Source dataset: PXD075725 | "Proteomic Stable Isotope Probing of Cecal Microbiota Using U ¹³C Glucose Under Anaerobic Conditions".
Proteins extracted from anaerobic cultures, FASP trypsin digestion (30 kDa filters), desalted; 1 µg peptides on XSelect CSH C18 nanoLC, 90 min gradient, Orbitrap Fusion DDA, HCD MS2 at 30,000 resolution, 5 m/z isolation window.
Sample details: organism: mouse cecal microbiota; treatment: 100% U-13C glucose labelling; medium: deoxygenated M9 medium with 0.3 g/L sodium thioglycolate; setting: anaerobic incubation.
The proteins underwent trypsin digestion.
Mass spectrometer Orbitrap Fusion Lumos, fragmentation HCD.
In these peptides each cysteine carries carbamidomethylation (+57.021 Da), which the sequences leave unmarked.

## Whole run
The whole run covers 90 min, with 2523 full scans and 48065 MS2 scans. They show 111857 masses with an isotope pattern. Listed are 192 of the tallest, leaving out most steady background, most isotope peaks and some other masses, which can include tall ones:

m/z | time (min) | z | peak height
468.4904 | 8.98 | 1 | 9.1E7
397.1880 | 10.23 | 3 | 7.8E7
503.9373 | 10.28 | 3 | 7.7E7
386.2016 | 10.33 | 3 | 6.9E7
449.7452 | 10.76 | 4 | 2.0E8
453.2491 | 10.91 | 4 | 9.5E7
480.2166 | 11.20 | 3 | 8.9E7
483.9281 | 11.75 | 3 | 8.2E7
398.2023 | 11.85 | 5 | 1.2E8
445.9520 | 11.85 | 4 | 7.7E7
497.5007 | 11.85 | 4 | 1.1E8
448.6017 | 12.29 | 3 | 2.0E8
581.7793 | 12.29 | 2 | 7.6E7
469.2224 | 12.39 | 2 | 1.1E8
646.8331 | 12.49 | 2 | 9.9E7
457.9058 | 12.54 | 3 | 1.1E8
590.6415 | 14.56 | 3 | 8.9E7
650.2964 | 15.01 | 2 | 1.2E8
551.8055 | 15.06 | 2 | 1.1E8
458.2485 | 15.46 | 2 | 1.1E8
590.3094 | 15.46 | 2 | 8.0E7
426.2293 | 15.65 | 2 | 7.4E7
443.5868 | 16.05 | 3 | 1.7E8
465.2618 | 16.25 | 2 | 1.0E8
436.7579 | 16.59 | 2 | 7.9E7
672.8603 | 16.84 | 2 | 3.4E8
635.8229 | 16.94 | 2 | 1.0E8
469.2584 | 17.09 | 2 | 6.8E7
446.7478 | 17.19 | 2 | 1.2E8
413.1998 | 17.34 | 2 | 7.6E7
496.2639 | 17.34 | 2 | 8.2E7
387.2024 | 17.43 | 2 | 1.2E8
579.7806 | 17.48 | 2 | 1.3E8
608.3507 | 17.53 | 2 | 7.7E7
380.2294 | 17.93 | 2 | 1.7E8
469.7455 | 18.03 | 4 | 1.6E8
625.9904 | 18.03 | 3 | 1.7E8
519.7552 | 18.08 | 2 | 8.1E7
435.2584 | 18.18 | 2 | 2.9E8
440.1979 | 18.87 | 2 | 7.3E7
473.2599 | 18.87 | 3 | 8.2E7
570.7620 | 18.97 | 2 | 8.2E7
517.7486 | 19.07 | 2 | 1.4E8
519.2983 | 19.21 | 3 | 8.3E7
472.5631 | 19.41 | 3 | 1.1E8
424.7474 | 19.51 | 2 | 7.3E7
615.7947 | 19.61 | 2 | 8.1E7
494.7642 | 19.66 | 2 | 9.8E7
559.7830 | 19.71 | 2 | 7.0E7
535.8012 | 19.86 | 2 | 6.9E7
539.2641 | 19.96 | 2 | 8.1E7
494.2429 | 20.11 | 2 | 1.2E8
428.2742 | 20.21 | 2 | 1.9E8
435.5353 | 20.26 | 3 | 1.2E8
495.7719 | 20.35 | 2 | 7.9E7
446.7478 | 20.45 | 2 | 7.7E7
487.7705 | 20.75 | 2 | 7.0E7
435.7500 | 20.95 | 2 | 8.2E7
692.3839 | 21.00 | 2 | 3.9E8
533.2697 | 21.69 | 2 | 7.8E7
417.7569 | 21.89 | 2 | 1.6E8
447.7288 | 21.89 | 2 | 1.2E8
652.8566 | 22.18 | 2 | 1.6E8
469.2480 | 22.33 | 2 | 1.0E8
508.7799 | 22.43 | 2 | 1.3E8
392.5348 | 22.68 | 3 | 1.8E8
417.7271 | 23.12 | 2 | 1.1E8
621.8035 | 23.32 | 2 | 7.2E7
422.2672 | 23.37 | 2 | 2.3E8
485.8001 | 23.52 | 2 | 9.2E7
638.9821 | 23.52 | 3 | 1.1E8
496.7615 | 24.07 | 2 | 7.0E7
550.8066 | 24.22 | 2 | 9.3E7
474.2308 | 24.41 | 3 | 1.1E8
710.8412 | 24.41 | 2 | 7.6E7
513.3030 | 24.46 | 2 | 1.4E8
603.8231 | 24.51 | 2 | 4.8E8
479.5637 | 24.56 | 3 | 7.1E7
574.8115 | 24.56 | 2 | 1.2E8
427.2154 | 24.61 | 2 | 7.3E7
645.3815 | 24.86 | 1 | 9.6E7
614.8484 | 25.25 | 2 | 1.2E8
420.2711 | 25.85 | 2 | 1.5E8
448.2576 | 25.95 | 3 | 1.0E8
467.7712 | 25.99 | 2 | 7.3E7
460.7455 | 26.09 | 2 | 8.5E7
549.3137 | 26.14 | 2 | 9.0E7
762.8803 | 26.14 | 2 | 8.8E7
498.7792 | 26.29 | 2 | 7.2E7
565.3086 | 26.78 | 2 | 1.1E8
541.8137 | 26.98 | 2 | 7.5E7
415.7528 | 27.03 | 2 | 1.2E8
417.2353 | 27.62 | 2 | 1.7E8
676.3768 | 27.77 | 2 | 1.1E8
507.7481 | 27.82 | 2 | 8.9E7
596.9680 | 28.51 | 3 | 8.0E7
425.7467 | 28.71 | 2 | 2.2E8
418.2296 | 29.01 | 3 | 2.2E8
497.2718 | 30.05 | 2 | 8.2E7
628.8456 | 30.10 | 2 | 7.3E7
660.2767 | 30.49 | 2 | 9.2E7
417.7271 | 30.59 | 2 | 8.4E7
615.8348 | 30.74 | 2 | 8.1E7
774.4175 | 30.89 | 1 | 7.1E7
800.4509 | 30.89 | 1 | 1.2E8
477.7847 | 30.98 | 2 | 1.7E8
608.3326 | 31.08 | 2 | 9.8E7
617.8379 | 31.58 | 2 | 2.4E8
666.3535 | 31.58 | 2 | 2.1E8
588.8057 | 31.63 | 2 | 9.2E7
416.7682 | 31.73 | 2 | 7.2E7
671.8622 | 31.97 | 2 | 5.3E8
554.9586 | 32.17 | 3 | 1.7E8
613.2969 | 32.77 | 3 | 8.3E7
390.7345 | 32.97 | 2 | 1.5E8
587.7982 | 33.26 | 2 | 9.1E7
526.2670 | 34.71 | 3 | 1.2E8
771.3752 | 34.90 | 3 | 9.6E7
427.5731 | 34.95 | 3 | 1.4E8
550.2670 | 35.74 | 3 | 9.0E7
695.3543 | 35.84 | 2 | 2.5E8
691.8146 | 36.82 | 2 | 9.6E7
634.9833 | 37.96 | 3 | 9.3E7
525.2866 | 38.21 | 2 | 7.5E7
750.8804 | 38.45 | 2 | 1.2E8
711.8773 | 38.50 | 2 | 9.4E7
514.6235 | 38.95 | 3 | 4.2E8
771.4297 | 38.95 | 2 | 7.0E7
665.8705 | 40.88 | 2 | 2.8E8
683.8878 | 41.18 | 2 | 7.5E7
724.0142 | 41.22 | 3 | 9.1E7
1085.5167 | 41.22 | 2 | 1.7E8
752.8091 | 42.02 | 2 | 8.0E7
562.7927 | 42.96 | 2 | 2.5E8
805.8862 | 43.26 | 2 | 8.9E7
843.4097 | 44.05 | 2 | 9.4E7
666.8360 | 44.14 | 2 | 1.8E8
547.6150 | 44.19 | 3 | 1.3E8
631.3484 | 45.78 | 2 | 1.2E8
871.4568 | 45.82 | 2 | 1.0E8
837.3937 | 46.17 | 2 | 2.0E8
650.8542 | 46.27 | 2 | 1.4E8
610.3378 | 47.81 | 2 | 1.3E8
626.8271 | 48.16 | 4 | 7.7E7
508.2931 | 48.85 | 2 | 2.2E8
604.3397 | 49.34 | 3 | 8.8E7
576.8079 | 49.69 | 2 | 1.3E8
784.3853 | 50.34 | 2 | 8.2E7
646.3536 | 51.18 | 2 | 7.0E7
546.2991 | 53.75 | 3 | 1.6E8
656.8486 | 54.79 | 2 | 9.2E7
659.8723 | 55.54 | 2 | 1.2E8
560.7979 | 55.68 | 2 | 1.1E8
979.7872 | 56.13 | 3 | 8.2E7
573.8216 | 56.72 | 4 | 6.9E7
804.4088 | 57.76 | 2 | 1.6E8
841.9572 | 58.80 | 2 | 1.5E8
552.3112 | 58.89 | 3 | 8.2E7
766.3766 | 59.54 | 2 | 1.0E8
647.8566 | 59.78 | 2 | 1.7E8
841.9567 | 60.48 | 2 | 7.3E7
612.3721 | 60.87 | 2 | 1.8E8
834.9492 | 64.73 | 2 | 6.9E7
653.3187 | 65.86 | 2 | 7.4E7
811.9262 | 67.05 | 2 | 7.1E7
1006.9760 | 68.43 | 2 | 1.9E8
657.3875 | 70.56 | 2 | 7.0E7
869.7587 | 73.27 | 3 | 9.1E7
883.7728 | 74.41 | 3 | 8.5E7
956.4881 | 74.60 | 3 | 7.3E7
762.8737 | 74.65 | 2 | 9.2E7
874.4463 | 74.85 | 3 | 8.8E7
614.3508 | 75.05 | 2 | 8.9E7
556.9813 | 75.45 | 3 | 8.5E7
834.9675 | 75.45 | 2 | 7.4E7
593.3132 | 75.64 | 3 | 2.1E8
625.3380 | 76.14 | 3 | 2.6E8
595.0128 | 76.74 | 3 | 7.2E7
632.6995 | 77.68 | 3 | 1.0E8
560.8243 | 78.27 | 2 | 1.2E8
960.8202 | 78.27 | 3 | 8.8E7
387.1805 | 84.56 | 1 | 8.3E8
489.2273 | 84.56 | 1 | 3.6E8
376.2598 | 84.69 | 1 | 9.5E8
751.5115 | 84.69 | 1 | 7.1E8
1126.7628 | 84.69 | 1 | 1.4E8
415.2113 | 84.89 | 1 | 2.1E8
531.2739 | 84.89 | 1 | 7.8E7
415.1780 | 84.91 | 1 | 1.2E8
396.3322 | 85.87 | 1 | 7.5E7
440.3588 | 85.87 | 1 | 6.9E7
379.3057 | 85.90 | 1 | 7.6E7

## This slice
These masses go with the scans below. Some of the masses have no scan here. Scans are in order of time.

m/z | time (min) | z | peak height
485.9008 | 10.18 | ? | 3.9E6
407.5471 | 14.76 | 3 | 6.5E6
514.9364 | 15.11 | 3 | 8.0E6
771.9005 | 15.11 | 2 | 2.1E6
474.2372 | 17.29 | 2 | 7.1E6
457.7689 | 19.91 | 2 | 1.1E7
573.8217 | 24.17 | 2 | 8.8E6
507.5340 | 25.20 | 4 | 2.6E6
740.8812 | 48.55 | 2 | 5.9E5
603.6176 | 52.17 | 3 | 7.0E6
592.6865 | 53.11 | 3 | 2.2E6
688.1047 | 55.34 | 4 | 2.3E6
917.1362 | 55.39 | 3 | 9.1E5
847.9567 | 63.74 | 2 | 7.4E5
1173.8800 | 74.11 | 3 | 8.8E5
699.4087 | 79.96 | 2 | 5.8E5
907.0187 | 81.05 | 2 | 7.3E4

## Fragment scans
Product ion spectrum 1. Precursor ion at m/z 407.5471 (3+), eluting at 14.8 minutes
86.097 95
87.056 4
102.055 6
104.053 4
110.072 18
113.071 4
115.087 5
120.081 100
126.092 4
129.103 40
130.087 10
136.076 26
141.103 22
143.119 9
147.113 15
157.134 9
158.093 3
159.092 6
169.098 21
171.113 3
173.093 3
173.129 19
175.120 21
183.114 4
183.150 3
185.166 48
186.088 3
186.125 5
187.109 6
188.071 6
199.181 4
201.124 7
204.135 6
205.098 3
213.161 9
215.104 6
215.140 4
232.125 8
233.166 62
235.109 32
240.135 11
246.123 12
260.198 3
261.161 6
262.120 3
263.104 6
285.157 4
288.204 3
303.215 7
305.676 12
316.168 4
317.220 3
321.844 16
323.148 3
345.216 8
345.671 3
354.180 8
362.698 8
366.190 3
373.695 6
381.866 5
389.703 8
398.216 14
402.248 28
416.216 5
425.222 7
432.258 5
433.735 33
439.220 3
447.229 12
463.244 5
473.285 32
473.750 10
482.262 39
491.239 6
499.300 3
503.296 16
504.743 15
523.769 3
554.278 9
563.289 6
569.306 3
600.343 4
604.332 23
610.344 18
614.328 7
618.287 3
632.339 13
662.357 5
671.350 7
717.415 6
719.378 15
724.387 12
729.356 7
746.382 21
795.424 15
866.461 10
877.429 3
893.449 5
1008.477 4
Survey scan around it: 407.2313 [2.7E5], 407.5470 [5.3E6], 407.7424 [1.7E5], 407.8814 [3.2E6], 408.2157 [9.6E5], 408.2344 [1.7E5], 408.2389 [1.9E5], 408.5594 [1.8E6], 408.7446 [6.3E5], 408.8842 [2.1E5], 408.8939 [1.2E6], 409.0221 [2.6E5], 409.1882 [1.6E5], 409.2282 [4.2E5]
Fragment assignments: 86.097 imm(L/I) | 87.056 imm(N) | 102.055 imm(E) | 120.081 imm(F) | 129.103 y1-H2O | 130.087 y1-NH3 | 147.113 y1 | 185.166 a2 | 213.161 b2 | 303.215 y2 | 373.695 y6++ | 432.258 y3 | 447.229 y7++ | 503.296 y4 | 504.743 y8++ | 554.278 y9++ | 614.328 y5-H2O | 632.339 y5 | 729.356 y6-NH3 | 746.382 y6 | 893.449 y7 | 1008.477 y8
ID: IVDFNEAERK (high)

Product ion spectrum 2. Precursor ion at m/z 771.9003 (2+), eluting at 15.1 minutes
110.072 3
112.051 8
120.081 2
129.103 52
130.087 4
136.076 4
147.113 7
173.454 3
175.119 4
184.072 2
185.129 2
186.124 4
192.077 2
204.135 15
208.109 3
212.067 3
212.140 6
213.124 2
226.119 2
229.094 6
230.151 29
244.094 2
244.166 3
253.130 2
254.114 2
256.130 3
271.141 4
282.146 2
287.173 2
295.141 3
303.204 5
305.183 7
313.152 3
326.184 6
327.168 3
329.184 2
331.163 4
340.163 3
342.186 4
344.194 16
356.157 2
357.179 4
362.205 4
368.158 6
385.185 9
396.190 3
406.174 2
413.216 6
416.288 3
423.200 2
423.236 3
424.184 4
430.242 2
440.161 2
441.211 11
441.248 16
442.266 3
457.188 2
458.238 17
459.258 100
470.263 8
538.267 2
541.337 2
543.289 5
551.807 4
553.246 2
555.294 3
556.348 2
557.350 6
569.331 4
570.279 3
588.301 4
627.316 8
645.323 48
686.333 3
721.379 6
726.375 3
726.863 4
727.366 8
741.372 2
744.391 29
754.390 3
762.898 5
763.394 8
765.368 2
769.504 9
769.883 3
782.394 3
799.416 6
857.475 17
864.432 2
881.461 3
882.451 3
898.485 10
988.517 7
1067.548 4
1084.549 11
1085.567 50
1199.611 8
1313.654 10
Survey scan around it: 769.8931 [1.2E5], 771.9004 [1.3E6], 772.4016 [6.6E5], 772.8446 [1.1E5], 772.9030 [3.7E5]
Fragment assignments: 129.103 y1-H2O | 130.087 y1-NH3 | 147.113 y1 | 186.124 y2-H2O | 204.135 y2 | 212.140 b2-H2O | 213.124 b2-NH3 | 229.094 internal-NN | 230.151 b2 | 256.130 internal-PGT | 287.173 y3-H2O | 305.183 y3 | 313.152 internal-PGTG | 326.184 b3-H2O | 327.168 b3-NH3 | 342.186 internal-PML | 344.194 b3 | 362.205 y4 | 430.242 a4 | 441.211 b4-NH3 | 441.248 y5-H2O | 457.188 internal-NNPM | 458.238 b4 | 459.258 y5 | 538.267 b5-NH3 | 543.289 y11++ | 555.294 b5 | 588.301 y6 | 627.316 y7-H2O | 645.323 y7 | 686.333 b6 | 721.379 y14++ | 726.375 y8-H2O | 727.366 y8-NH3 | 744.391 y8 | 762.898 prec-H2O++ | 763.394 prec-NH3++ | 782.394 b7-NH3 | 799.416 b7 | 857.475 y9 | 881.461 b8-NH3 | 898.485 b8 | 988.517 y10 | 1084.549 b10 | 1085.567 y11 | 1199.611 y12 | 1313.654 y13
ID: TKNNPMLVGEPGTGK (high)

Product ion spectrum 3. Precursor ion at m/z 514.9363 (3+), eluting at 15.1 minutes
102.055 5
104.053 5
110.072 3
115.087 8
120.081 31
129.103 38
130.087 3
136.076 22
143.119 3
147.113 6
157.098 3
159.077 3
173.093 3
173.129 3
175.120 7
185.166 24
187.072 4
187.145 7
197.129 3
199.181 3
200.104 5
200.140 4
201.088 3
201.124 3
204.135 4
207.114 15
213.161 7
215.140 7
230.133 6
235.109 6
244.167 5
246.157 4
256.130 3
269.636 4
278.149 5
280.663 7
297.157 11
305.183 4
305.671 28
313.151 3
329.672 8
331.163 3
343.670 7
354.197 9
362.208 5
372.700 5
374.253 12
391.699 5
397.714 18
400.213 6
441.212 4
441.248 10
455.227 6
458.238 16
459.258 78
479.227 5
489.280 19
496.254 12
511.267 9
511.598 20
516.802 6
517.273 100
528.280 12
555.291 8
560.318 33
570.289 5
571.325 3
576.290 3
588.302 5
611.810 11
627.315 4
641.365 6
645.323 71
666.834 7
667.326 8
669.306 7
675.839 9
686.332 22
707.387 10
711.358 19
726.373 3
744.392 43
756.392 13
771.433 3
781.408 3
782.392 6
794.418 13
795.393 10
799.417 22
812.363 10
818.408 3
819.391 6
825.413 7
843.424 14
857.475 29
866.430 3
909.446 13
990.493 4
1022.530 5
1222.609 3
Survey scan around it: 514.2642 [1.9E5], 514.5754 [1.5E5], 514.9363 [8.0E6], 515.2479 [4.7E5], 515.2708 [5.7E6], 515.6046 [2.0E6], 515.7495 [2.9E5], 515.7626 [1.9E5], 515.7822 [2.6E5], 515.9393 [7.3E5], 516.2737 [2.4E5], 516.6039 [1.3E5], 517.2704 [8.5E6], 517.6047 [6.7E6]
Same neutral mass as scan 2, in a different charge state and at about the same time. The peaks in common include scan 2's y2, y3, y4, y5, y6, y7, y8 and y9.
Fragment assignments: 102.055 imm(E) | 104.053 imm(M) | 129.103 y1-H2O | 130.087 y1-NH3 | 147.113 y1 | 173.093 y4-NH3++ | 204.135 y2 | 230.133 y5++ | 256.130 internal-PGT | 269.636 b5-NH3++ | 278.149 b5++ | 305.183 y3 | 313.151 internal-PGTG | 343.670 b6++ | 362.208 y4 | 372.700 y8++ | 391.699 b7-NH3++ | 400.213 b7++ | 441.212 b4-NH3 | 441.248 y5-H2O | 458.238 b4 | 459.258 y5 | 555.291 b5 | 570.289 y6-H2O | 588.302 y6 | 627.315 y7-H2O | 645.323 y7 | 669.306 b6-NH3 | 686.332 b6 | 744.392 y8 | 781.408 b7-H2O | 782.392 b7-NH3 | 799.417 b7 | 857.475 y9
ID: TKNNPMLVGEPGTGK (high)

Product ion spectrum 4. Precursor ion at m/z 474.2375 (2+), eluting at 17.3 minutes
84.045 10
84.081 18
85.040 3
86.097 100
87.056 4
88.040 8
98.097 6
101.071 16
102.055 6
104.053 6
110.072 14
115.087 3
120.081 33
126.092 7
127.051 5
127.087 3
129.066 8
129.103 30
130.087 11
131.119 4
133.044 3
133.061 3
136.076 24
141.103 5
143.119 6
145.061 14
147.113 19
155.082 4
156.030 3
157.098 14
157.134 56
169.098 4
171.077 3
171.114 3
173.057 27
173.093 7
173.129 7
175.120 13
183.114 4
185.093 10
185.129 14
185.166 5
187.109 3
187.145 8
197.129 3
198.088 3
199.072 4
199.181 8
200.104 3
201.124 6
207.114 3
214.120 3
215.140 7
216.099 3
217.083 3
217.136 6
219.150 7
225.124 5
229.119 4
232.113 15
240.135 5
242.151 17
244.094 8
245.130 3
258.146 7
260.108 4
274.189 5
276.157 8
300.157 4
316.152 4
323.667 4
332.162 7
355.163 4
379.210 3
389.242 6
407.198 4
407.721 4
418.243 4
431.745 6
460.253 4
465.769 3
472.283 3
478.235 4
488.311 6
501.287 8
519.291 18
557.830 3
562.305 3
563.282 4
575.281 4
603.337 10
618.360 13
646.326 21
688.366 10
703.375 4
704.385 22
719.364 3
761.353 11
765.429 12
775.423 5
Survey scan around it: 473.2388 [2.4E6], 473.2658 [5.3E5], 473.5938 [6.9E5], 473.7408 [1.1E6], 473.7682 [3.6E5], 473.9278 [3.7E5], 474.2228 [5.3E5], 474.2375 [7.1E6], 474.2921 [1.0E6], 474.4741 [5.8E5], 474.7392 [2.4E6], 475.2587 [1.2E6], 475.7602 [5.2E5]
Fragment assignments: 84.045 imm(E-H2O) | 84.081 imm(K-NH3) | 86.097 imm(L/I) | 88.040 a1 | 102.055 imm(E) | 129.103 y1-H2O | 130.087 y1-NH3 | 145.061 a2 | 147.113 y1 | 173.057 b2 | 216.099 a3 | 244.094 b3 | 258.146 y2-H2O | 276.157 y2 | 316.152 internal-TDV | 379.210 y7-H2O++ | 389.242 y3 | 407.721 y8-H2O++ | 488.311 y4 | 603.337 y5 | 704.385 y6 | 775.423 y7
ID: DGATDVLEK (high)

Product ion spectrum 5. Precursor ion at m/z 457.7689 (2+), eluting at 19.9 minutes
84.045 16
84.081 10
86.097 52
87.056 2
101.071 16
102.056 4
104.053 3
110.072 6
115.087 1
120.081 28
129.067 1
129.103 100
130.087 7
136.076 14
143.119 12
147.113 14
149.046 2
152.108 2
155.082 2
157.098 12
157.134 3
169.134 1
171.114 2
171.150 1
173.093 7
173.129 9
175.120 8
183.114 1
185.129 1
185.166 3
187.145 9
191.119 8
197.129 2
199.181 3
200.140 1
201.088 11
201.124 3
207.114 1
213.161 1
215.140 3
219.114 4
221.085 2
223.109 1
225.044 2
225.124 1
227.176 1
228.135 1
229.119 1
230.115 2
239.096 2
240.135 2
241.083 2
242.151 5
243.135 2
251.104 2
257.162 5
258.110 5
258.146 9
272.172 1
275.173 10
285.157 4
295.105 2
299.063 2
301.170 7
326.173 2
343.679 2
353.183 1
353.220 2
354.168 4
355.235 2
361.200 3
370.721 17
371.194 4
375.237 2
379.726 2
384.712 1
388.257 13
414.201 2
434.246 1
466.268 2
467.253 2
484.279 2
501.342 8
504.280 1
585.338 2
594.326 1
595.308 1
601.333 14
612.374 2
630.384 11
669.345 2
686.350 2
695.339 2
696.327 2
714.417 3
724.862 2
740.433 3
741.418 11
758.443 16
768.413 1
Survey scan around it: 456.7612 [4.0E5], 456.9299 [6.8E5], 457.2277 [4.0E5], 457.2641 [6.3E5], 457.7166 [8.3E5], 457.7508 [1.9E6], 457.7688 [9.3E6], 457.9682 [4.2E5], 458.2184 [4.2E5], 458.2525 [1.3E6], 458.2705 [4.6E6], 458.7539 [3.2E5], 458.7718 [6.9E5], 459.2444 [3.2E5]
Fragment assignments: 84.045 imm(E-H2O) | 84.081 imm(K-NH3) | 86.097 imm(L/I) | 87.056 a1 | 101.071 imm(Q) | 102.056 imm(E) | 129.103 y1-H2O | 130.087 y1-NH3 | 147.113 y1 | 257.162 a3 | 258.146 y2-NH3 | 275.173 y2 | 285.157 b3 | 355.235 internal-LLQ | 388.257 y3 | 414.201 b4 | 484.279 internal-ELLQ | 501.342 y4 | 612.374 y5-H2O | 630.384 y5
ID: NGLELLQK (low) or NGIELIQK (low)
The I/L forms fit the peaks equally well.

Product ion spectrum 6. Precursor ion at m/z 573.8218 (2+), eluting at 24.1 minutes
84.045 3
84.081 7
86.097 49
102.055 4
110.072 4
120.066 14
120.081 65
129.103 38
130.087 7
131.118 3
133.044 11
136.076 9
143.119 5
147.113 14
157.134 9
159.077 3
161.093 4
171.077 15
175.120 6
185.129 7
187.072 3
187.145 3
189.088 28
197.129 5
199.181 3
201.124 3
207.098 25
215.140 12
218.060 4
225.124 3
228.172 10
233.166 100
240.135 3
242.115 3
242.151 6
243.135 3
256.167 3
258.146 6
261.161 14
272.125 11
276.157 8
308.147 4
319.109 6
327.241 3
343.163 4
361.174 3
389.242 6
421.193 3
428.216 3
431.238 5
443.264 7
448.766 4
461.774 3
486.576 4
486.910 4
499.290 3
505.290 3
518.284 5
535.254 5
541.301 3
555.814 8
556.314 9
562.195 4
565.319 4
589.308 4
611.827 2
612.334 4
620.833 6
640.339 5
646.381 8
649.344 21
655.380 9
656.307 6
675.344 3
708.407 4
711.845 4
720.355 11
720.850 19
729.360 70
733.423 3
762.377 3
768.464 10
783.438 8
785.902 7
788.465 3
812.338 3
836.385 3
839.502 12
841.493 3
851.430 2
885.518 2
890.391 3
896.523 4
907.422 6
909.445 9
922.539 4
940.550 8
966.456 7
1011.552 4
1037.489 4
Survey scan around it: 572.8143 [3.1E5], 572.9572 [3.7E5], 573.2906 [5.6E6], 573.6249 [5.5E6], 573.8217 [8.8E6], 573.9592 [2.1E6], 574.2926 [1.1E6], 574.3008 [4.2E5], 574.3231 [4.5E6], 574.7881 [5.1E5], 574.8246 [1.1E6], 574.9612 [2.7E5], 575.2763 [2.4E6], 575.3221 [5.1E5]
Fragment assignments: 84.081 imm(K-NH3) | 86.097 imm(L/I) | 102.055 y1-H2O | 120.066 y1 | 189.088 y2-H2O | 207.098 y2 | 228.172 b2 | 272.125 internal-VGD | 308.147 y3 | 327.241 b3 | 361.174 y4-H2O | 461.774 b10-H2O++ | 499.290 b5 | 505.290 b11-H2O++ | 556.314 b6 | 655.380 b7 | 768.464 b8 | 839.502 b9 | 922.539 b10-H2O | 940.550 b10
ID: VKVGDGVIATST (high)

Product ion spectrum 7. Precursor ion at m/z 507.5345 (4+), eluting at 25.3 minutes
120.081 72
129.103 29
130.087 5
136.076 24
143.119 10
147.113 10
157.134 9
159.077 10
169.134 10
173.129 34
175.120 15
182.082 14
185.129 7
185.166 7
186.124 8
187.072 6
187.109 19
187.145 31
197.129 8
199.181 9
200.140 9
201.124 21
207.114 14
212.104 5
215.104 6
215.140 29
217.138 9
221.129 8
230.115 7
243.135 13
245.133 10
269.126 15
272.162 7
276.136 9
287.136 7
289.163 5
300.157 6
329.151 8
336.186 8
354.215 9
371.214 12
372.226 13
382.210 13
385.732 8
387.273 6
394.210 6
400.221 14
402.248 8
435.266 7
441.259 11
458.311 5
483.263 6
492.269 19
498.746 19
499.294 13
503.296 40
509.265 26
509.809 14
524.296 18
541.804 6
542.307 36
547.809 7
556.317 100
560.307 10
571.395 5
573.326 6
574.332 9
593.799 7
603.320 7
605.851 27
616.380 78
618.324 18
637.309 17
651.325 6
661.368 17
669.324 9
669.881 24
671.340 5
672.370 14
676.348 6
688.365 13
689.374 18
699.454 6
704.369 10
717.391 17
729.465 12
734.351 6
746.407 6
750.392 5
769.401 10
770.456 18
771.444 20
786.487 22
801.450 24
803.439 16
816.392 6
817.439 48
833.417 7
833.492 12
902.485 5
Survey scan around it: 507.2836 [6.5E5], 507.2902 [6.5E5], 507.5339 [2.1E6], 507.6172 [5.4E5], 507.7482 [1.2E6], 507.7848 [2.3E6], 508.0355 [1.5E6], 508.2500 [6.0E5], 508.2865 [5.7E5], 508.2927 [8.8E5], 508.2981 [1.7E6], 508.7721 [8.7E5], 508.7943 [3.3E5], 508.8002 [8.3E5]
Fragment assignments: 120.081 imm(F) | 129.103 y1-H2O | 130.087 y1-NH3 | 147.113 y1 | 212.104 internal-GAT-H2O | 230.115 internal-GAT | 287.136 internal-GGAT | 336.186 b7-H2O++ | 371.214 y9+++ | 441.259 b5 | 524.296 b6-H2O | 542.307 b6 | 547.809 y9-NH3++ | 556.317 y9++ | 605.851 y10++ | 661.368 y11-NH3++ | 669.881 y11++ | 689.374 b7 | 817.439 b8
ID: RVGGATFQVPTEIRPDRK (fairly high)

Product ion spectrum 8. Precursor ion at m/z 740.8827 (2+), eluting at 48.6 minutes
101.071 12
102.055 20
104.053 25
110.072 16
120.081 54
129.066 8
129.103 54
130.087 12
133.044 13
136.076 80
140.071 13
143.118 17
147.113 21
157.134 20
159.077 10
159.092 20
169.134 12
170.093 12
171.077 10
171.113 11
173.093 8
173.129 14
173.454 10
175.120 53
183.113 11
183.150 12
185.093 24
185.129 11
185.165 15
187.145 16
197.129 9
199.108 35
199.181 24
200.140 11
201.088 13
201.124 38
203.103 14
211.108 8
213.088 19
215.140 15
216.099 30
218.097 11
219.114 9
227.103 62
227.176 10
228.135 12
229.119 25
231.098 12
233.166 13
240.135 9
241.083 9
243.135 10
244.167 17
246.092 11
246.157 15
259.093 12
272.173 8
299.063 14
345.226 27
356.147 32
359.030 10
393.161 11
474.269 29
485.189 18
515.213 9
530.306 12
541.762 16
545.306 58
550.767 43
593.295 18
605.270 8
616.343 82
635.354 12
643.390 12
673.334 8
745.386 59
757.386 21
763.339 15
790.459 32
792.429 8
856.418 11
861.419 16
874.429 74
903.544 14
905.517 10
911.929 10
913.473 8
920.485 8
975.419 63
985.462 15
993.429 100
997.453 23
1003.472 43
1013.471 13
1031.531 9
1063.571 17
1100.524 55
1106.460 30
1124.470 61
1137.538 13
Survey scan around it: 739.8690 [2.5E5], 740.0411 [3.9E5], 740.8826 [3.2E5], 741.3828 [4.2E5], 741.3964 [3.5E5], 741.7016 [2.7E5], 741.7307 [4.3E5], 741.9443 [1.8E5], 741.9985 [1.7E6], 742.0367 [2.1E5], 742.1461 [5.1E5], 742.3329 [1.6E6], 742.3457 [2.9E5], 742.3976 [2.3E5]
Fragment assignments: 101.071 imm(Q) | 120.081 imm(F) | 133.044 imm(C(cam)) | 175.120 y1 | 216.099 b2 | 530.306 y4 | 643.390 y5 | 790.459 y6 | 903.544 y7 | 1063.571 y8
ID: TNTTCIFINQLR (fairly high)

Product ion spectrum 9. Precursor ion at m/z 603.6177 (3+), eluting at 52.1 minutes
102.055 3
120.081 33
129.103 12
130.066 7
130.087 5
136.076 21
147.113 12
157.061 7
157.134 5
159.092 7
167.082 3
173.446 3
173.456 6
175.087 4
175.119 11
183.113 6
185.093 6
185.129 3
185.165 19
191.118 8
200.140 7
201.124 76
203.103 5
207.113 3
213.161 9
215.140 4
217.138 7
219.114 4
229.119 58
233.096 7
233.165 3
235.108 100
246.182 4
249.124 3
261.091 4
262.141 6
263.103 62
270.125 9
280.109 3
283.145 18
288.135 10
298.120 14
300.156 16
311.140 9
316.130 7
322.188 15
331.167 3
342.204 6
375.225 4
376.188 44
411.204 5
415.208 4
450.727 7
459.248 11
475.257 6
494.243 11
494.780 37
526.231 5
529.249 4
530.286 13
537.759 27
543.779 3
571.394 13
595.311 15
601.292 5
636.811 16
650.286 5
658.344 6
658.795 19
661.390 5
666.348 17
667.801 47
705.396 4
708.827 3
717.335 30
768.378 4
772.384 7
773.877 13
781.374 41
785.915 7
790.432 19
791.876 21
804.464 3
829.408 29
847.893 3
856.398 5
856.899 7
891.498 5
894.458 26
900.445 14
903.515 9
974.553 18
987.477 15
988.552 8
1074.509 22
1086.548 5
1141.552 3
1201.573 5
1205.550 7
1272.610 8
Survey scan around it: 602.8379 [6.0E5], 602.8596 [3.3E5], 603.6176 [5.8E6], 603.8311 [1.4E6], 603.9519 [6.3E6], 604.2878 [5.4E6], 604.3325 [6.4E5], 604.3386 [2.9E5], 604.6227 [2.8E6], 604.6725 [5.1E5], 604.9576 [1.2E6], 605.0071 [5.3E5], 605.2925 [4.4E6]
Fragment assignments: no assignments
ID: unknown

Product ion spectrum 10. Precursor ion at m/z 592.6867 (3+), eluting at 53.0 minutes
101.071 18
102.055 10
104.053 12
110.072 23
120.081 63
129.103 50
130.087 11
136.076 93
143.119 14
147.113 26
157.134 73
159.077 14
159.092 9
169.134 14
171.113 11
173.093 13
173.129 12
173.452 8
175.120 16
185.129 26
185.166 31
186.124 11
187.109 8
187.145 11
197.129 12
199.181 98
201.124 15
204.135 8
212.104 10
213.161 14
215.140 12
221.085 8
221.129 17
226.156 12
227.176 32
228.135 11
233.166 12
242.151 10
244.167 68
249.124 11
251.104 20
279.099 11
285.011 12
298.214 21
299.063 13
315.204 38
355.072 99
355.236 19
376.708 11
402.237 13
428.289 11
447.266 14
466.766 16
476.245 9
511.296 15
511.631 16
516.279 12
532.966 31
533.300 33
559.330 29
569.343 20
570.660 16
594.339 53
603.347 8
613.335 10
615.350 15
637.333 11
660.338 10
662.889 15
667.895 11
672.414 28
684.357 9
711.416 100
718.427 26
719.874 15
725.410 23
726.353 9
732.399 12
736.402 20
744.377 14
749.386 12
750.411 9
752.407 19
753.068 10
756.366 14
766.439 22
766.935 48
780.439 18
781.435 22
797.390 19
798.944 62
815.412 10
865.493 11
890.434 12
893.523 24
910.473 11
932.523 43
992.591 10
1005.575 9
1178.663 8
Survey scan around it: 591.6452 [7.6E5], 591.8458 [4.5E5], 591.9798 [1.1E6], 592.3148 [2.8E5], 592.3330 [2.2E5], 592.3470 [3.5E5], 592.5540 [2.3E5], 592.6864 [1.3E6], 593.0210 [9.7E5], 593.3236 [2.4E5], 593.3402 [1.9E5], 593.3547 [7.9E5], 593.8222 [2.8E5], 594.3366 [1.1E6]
Fragment assignments: 101.071 imm(Q) | 104.053 imm(M) | 129.103 y1-H2O | 130.087 y1-NH3 | 147.113 y1 | 199.181 a2 | 226.156 y2-H2O | 227.176 b2 | 244.167 y2 | 315.204 y3 | 355.236 b3 | 428.289 y4 | 559.330 y5 | 662.889 y12++ | 672.414 y6 | 711.416 y13++ | 766.439 y14-H2O++ | 1005.575 b9
ID: LIQPPKDVNVIMIAPK (high)

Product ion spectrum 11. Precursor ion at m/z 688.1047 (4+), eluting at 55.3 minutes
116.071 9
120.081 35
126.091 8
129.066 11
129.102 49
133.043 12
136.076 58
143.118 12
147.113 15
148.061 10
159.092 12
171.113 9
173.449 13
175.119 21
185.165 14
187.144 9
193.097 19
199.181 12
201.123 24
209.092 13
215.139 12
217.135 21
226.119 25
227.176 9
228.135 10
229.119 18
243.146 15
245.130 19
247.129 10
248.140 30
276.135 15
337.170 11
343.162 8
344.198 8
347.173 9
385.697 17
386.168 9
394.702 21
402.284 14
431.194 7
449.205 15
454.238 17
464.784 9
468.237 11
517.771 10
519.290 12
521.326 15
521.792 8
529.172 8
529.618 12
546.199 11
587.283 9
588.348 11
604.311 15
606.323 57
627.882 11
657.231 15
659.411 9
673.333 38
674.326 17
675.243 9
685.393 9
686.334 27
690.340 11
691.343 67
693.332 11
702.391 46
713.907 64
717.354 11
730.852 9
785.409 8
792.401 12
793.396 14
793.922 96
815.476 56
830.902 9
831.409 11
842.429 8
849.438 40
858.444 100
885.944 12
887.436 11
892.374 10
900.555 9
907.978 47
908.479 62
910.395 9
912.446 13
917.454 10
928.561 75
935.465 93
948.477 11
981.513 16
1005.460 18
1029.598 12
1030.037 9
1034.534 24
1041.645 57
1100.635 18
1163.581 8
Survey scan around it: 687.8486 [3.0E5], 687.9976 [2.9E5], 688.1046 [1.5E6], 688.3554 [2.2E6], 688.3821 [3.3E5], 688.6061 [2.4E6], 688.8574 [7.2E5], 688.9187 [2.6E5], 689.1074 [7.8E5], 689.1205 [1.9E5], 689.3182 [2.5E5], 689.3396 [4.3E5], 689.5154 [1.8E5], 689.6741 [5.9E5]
Fragment assignments: 120.081 imm(F) | 133.043 imm(C(cam)) | 136.076 imm(Y) | 175.119 y1 | 199.181 internal-II-CO | 201.123 internal-VE-CO | 217.135 internal-PF-CO | 226.119 b2-NH3 | 227.176 internal-II | 228.135 internal-IN | 229.119 internal-VE | 243.146 b2 | 245.130 internal-PF | 337.170 b6-H2O++ | 344.198 internal-PFV | 385.697 b7-H2O++ | 386.168 internal-GDNV | 394.702 b7++ | 402.284 y3 | 449.205 internal-PTYS | 464.784 y8++ | 468.237 b8++ | 517.771 b9++ | 521.326 y9++ | 529.618 y14+++ | 587.283 b5-NH3 | 588.348 y5 | 604.311 b5 | 627.882 y11++ | 673.333 b6-H2O | 685.393 y12++ | 691.343 b6 | 693.332 internal-PTYSPF | 702.391 y6 | 713.907 y13++ | 785.409 y14-NH3++ | 793.922 y14++ | 815.476 y7 | 849.438 y15-H2O++ | 858.444 y15++ | 907.978 y16++ | 908.479 y16++ 13C | 917.454 b8-H2O | 928.561 y8 | 935.465 b8 | 981.513 y17++ | 1030.037 y18++ | 1034.534 b9 | 1041.645 y9 | 1163.581 b10
ID: NKPTYSPFVECGDNVIIINADKVR (high)

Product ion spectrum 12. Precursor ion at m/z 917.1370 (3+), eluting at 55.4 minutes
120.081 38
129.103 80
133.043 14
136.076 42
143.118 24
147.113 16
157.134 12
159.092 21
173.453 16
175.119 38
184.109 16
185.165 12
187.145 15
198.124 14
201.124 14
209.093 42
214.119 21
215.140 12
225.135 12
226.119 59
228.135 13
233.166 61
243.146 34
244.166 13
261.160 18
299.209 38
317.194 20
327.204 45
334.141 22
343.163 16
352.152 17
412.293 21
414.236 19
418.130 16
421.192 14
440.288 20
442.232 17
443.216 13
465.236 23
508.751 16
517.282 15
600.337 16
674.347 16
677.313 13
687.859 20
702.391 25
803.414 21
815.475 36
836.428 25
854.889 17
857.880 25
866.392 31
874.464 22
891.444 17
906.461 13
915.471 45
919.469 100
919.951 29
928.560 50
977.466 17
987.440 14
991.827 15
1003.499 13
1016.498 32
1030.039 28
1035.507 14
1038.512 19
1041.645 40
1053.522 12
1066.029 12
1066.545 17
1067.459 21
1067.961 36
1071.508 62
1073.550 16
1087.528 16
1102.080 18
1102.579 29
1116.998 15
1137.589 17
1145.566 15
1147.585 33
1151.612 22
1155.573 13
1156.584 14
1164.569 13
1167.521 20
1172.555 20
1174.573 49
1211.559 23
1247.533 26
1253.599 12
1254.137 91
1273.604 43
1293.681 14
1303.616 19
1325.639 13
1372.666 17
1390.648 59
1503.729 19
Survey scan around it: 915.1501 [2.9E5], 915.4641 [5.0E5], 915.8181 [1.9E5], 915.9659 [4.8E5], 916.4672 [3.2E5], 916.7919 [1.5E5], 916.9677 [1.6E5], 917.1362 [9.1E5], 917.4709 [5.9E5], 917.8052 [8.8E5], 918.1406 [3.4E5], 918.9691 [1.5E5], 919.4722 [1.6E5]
Same neutral mass as scan 11, in a different charge state and at about the same time. The peaks in common include that scan's b2, y1, y6, y7, y8, y9 and y18++.
Fragment assignments: 120.081 imm(F) | 133.043 imm(C(cam)) | 136.076 imm(Y) | 175.119 y1 | 225.135 b2-H2O | 226.119 b2-NH3 | 243.146 b2 | 327.204 internal-KPT | 334.141 internal-TYS-H2O | 352.152 internal-TYS | 414.236 internal-ADKV | 440.288 internal-NVII | 442.232 internal-DNVI | 702.391 y6 | 815.475 y7 | 836.428 y22+++ | 854.889 b15++ | 928.560 y8 | 1030.039 y18++ | 1041.645 y9 | 1073.550 y19++ | 1145.566 b10-H2O | 1174.573 b21++ | 1254.137 y22++
ID: NKPTYSPFVECGDNVIIINADKVR (fairly high)

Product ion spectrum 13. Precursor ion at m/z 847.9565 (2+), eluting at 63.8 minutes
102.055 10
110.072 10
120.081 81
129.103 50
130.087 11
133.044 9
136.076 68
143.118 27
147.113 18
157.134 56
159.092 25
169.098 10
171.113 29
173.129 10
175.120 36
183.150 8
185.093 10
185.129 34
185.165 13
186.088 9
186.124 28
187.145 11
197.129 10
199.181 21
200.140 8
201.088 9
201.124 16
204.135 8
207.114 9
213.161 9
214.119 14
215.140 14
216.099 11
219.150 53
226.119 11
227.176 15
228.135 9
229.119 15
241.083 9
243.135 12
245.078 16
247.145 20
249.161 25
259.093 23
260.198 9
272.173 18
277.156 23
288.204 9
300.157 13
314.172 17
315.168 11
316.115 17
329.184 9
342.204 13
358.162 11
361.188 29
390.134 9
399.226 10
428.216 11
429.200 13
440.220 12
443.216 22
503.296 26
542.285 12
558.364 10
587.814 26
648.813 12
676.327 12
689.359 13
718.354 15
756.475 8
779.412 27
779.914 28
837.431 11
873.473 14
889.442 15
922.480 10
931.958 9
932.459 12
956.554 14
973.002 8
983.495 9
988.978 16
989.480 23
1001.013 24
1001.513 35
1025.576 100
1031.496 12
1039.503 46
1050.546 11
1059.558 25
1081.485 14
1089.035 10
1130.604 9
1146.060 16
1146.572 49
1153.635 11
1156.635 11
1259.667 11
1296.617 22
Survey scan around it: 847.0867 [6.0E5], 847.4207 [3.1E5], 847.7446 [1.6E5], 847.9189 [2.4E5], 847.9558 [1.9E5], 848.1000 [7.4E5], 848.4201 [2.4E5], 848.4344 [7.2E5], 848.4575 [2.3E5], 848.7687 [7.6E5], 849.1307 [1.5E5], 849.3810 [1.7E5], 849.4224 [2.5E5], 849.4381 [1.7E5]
Fragment assignments: 102.055 imm(E) | 175.120 y1 | 199.181 a2 | 227.176 b2 | 288.204 y2 | 342.204 b3 | 542.285 b5 | 756.475 y7 | 1025.576 y10 | 1153.635 y11
ID: LLDEAQPGDNIGALLR (fairly high)

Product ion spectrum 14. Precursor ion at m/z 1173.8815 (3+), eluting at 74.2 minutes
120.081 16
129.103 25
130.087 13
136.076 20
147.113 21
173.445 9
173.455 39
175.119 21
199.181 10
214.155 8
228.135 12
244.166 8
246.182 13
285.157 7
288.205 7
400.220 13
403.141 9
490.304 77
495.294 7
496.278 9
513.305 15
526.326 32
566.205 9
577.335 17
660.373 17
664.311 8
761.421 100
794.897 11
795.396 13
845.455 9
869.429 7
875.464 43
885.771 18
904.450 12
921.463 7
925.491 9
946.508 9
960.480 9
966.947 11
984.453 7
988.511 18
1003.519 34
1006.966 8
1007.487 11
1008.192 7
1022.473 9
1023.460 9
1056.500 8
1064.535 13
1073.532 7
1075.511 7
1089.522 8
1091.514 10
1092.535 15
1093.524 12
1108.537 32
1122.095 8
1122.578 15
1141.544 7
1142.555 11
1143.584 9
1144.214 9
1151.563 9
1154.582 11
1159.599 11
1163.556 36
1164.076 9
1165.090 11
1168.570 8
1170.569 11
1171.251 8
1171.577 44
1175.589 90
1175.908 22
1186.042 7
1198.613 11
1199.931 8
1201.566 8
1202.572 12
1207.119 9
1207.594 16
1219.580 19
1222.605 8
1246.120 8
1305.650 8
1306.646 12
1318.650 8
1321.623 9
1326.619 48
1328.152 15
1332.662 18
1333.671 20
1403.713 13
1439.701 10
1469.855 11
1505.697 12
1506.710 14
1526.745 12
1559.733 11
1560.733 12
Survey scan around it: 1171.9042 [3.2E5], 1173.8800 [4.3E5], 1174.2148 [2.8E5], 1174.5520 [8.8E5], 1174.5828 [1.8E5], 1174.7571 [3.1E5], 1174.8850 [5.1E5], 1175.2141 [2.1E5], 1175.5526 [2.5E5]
Fragment assignments: 120.081 imm(F) | 129.103 y1-H2O | 130.087 y1-NH3 | 136.076 imm(Y) | 147.113 y1 | 244.166 a3 | 246.182 y2 | 400.220 b4 | 403.141 internal-CGAN | 490.304 y4 | 495.294 b5-H2O | 496.278 b5-NH3 | 513.305 b5 | 577.335 y5 | 660.373 b6 | 761.421 y7 | 845.455 b8 | 875.464 y8 | 946.508 y9 | 960.480 b9 | 1003.519 y10 | 1091.514 b10 | 1163.556 y11 | 1201.566 b11-H2O | 1202.572 b11-H2O 13C | 1219.580 b11 | 1326.619 y12 | 1332.662 b12 | 1333.671 b12 13C | 1403.713 b13 | 1439.701 y13 | 1526.745 y14
ID: LASQLFGQDMQIANATGCSSIYCGANPSSPFVK (high)

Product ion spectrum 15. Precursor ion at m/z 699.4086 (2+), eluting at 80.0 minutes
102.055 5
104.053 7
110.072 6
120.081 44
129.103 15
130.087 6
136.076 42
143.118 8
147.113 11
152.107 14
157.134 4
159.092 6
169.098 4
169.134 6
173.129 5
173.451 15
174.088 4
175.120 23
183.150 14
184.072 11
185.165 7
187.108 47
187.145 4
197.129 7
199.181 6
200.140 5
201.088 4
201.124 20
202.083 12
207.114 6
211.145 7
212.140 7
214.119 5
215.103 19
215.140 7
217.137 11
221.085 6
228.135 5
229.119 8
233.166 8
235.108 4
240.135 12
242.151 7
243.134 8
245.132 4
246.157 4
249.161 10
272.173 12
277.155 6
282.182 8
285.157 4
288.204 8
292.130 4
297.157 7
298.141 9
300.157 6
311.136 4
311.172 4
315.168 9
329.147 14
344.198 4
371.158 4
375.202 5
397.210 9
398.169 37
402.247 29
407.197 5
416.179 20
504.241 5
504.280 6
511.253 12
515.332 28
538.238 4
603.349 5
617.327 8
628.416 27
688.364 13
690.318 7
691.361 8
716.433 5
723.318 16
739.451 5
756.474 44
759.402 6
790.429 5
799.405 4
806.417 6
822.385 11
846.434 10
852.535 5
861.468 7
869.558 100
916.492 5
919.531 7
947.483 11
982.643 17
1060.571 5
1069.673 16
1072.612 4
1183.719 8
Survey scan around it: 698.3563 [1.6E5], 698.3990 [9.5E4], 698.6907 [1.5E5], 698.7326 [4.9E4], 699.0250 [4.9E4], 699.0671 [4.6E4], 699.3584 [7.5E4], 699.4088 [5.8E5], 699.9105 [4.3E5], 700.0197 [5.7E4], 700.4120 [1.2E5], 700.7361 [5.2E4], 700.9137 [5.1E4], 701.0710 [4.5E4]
Fragment assignments: 173.129 internal-SI-CO | 174.088 internal-NS-CO | 175.120 y1 | 184.072 internal-NS-H2O | 187.108 a2 | 200.140 internal-LN-CO | 201.124 internal-SI | 202.083 internal-NS | 214.119 internal-VN | 215.103 b2 | 228.135 internal-LN | 242.151 internal-LQ | 288.204 y2 | 297.157 internal-NSI-H2O | 311.136 b3-H2O | 315.168 internal-NSI | 329.147 b3 | 398.169 b4-H2O | 402.247 y3 | 416.179 b4 | 511.253 b5-H2O | 515.332 y4 | 628.416 y5 | 739.451 y6-NH3 | 756.474 y6 | 852.535 y7-NH3 | 869.558 y7 | 982.643 y8 | 1069.673 y9 | 1183.719 y10
ID: DVNSILQLLNLR (high)

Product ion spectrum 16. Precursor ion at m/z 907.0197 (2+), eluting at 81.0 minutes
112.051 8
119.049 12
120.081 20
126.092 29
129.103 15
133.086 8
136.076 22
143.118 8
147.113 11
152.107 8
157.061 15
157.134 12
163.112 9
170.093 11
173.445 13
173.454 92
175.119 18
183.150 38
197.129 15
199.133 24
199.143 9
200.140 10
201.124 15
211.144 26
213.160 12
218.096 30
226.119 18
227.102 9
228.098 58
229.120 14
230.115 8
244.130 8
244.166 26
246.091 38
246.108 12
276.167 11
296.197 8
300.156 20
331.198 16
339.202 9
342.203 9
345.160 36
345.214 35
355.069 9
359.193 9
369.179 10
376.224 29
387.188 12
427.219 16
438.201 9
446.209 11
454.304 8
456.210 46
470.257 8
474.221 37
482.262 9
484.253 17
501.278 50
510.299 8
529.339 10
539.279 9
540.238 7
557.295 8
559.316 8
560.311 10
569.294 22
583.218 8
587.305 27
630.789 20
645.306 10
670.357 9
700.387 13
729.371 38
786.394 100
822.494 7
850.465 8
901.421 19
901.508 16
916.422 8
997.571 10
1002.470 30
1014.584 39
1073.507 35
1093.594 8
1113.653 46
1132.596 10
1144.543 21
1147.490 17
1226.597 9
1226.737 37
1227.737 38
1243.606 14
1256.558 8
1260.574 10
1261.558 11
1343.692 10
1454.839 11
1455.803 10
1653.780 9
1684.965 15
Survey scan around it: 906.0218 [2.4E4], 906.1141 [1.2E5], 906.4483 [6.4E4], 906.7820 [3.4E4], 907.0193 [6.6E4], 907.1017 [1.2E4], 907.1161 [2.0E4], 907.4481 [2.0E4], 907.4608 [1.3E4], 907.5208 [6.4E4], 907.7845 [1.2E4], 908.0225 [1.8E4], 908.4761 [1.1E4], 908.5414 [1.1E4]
Fragment assignments: 129.103 y1-H2O | 147.113 y1 | 157.061 b2-H2O | 228.098 b3-H2O | 244.166 y2 | 246.108 b3 | 300.156 internal-AID | 331.198 a4 | 342.203 internal-IDI | 345.214 y3 | 359.193 b4 | 387.188 internal-SAID | 456.210 b5-H2O | 474.221 b5 | 529.339 y5 | 569.294 b6-H2O | 587.305 b6 | 700.387 b7 | 901.508 y9 | 1014.584 y10 | 1113.653 y11 | 1226.737 y12 | 1227.737 y12 13C | 1454.839 y14
ID: SSAIDIIVIDSVAALTPK (medium) or SSAIDILVIDSVAALTPK (very low)
The I/L forms fit the peaks equally well.
Apparently also in the isolation window: NMVTGAAQMDGAIIVVAATDGPMPQTR/3 at m/z 905.78, with 175.119 y1 | 246.091 b2 | 276.167 y2 | 345.160 b3 | 446.209 b4 | 501.278 y4 | 645.306 b7 | 729.371 y6 | 786.394 y7 | 901.421 y8 | 1002.470 y9 | 1073.507 y10 | 1144.543 y11 | 1147.490 b12 | 1243.606 y12 | 1260.574 b13

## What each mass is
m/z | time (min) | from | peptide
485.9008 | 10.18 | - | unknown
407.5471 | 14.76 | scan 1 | IVDFNEAERK
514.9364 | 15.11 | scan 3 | TKNNPMLVGEPGTGK
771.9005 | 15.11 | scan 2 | TKNNPMLVGEPGTGK
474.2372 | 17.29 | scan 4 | DGATDVLEK
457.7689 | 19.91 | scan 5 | NGLELLQK (I or L uncertain)
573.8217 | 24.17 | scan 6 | VKVGDGVIATST
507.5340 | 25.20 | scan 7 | RVGGATFQVPTEIRPDRK
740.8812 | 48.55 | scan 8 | TNTTCIFINQLR
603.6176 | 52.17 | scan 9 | unknown
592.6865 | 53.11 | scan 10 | LIQPPKDVNVIMIAPK
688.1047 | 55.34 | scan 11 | NKPTYSPFVECGDNVIIINADKVR
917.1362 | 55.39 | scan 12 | NKPTYSPFVECGDNVIIINADKVR
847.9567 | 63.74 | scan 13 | LLDEAQPGDNIGALLR
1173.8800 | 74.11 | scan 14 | LASQLFGQDMQIANATGCSSIYCGANPSSPFVK
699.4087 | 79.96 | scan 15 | DVNSILQLLNLR
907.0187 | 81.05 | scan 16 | SSAIDIIVIDSVAALTPK (I or L uncertain)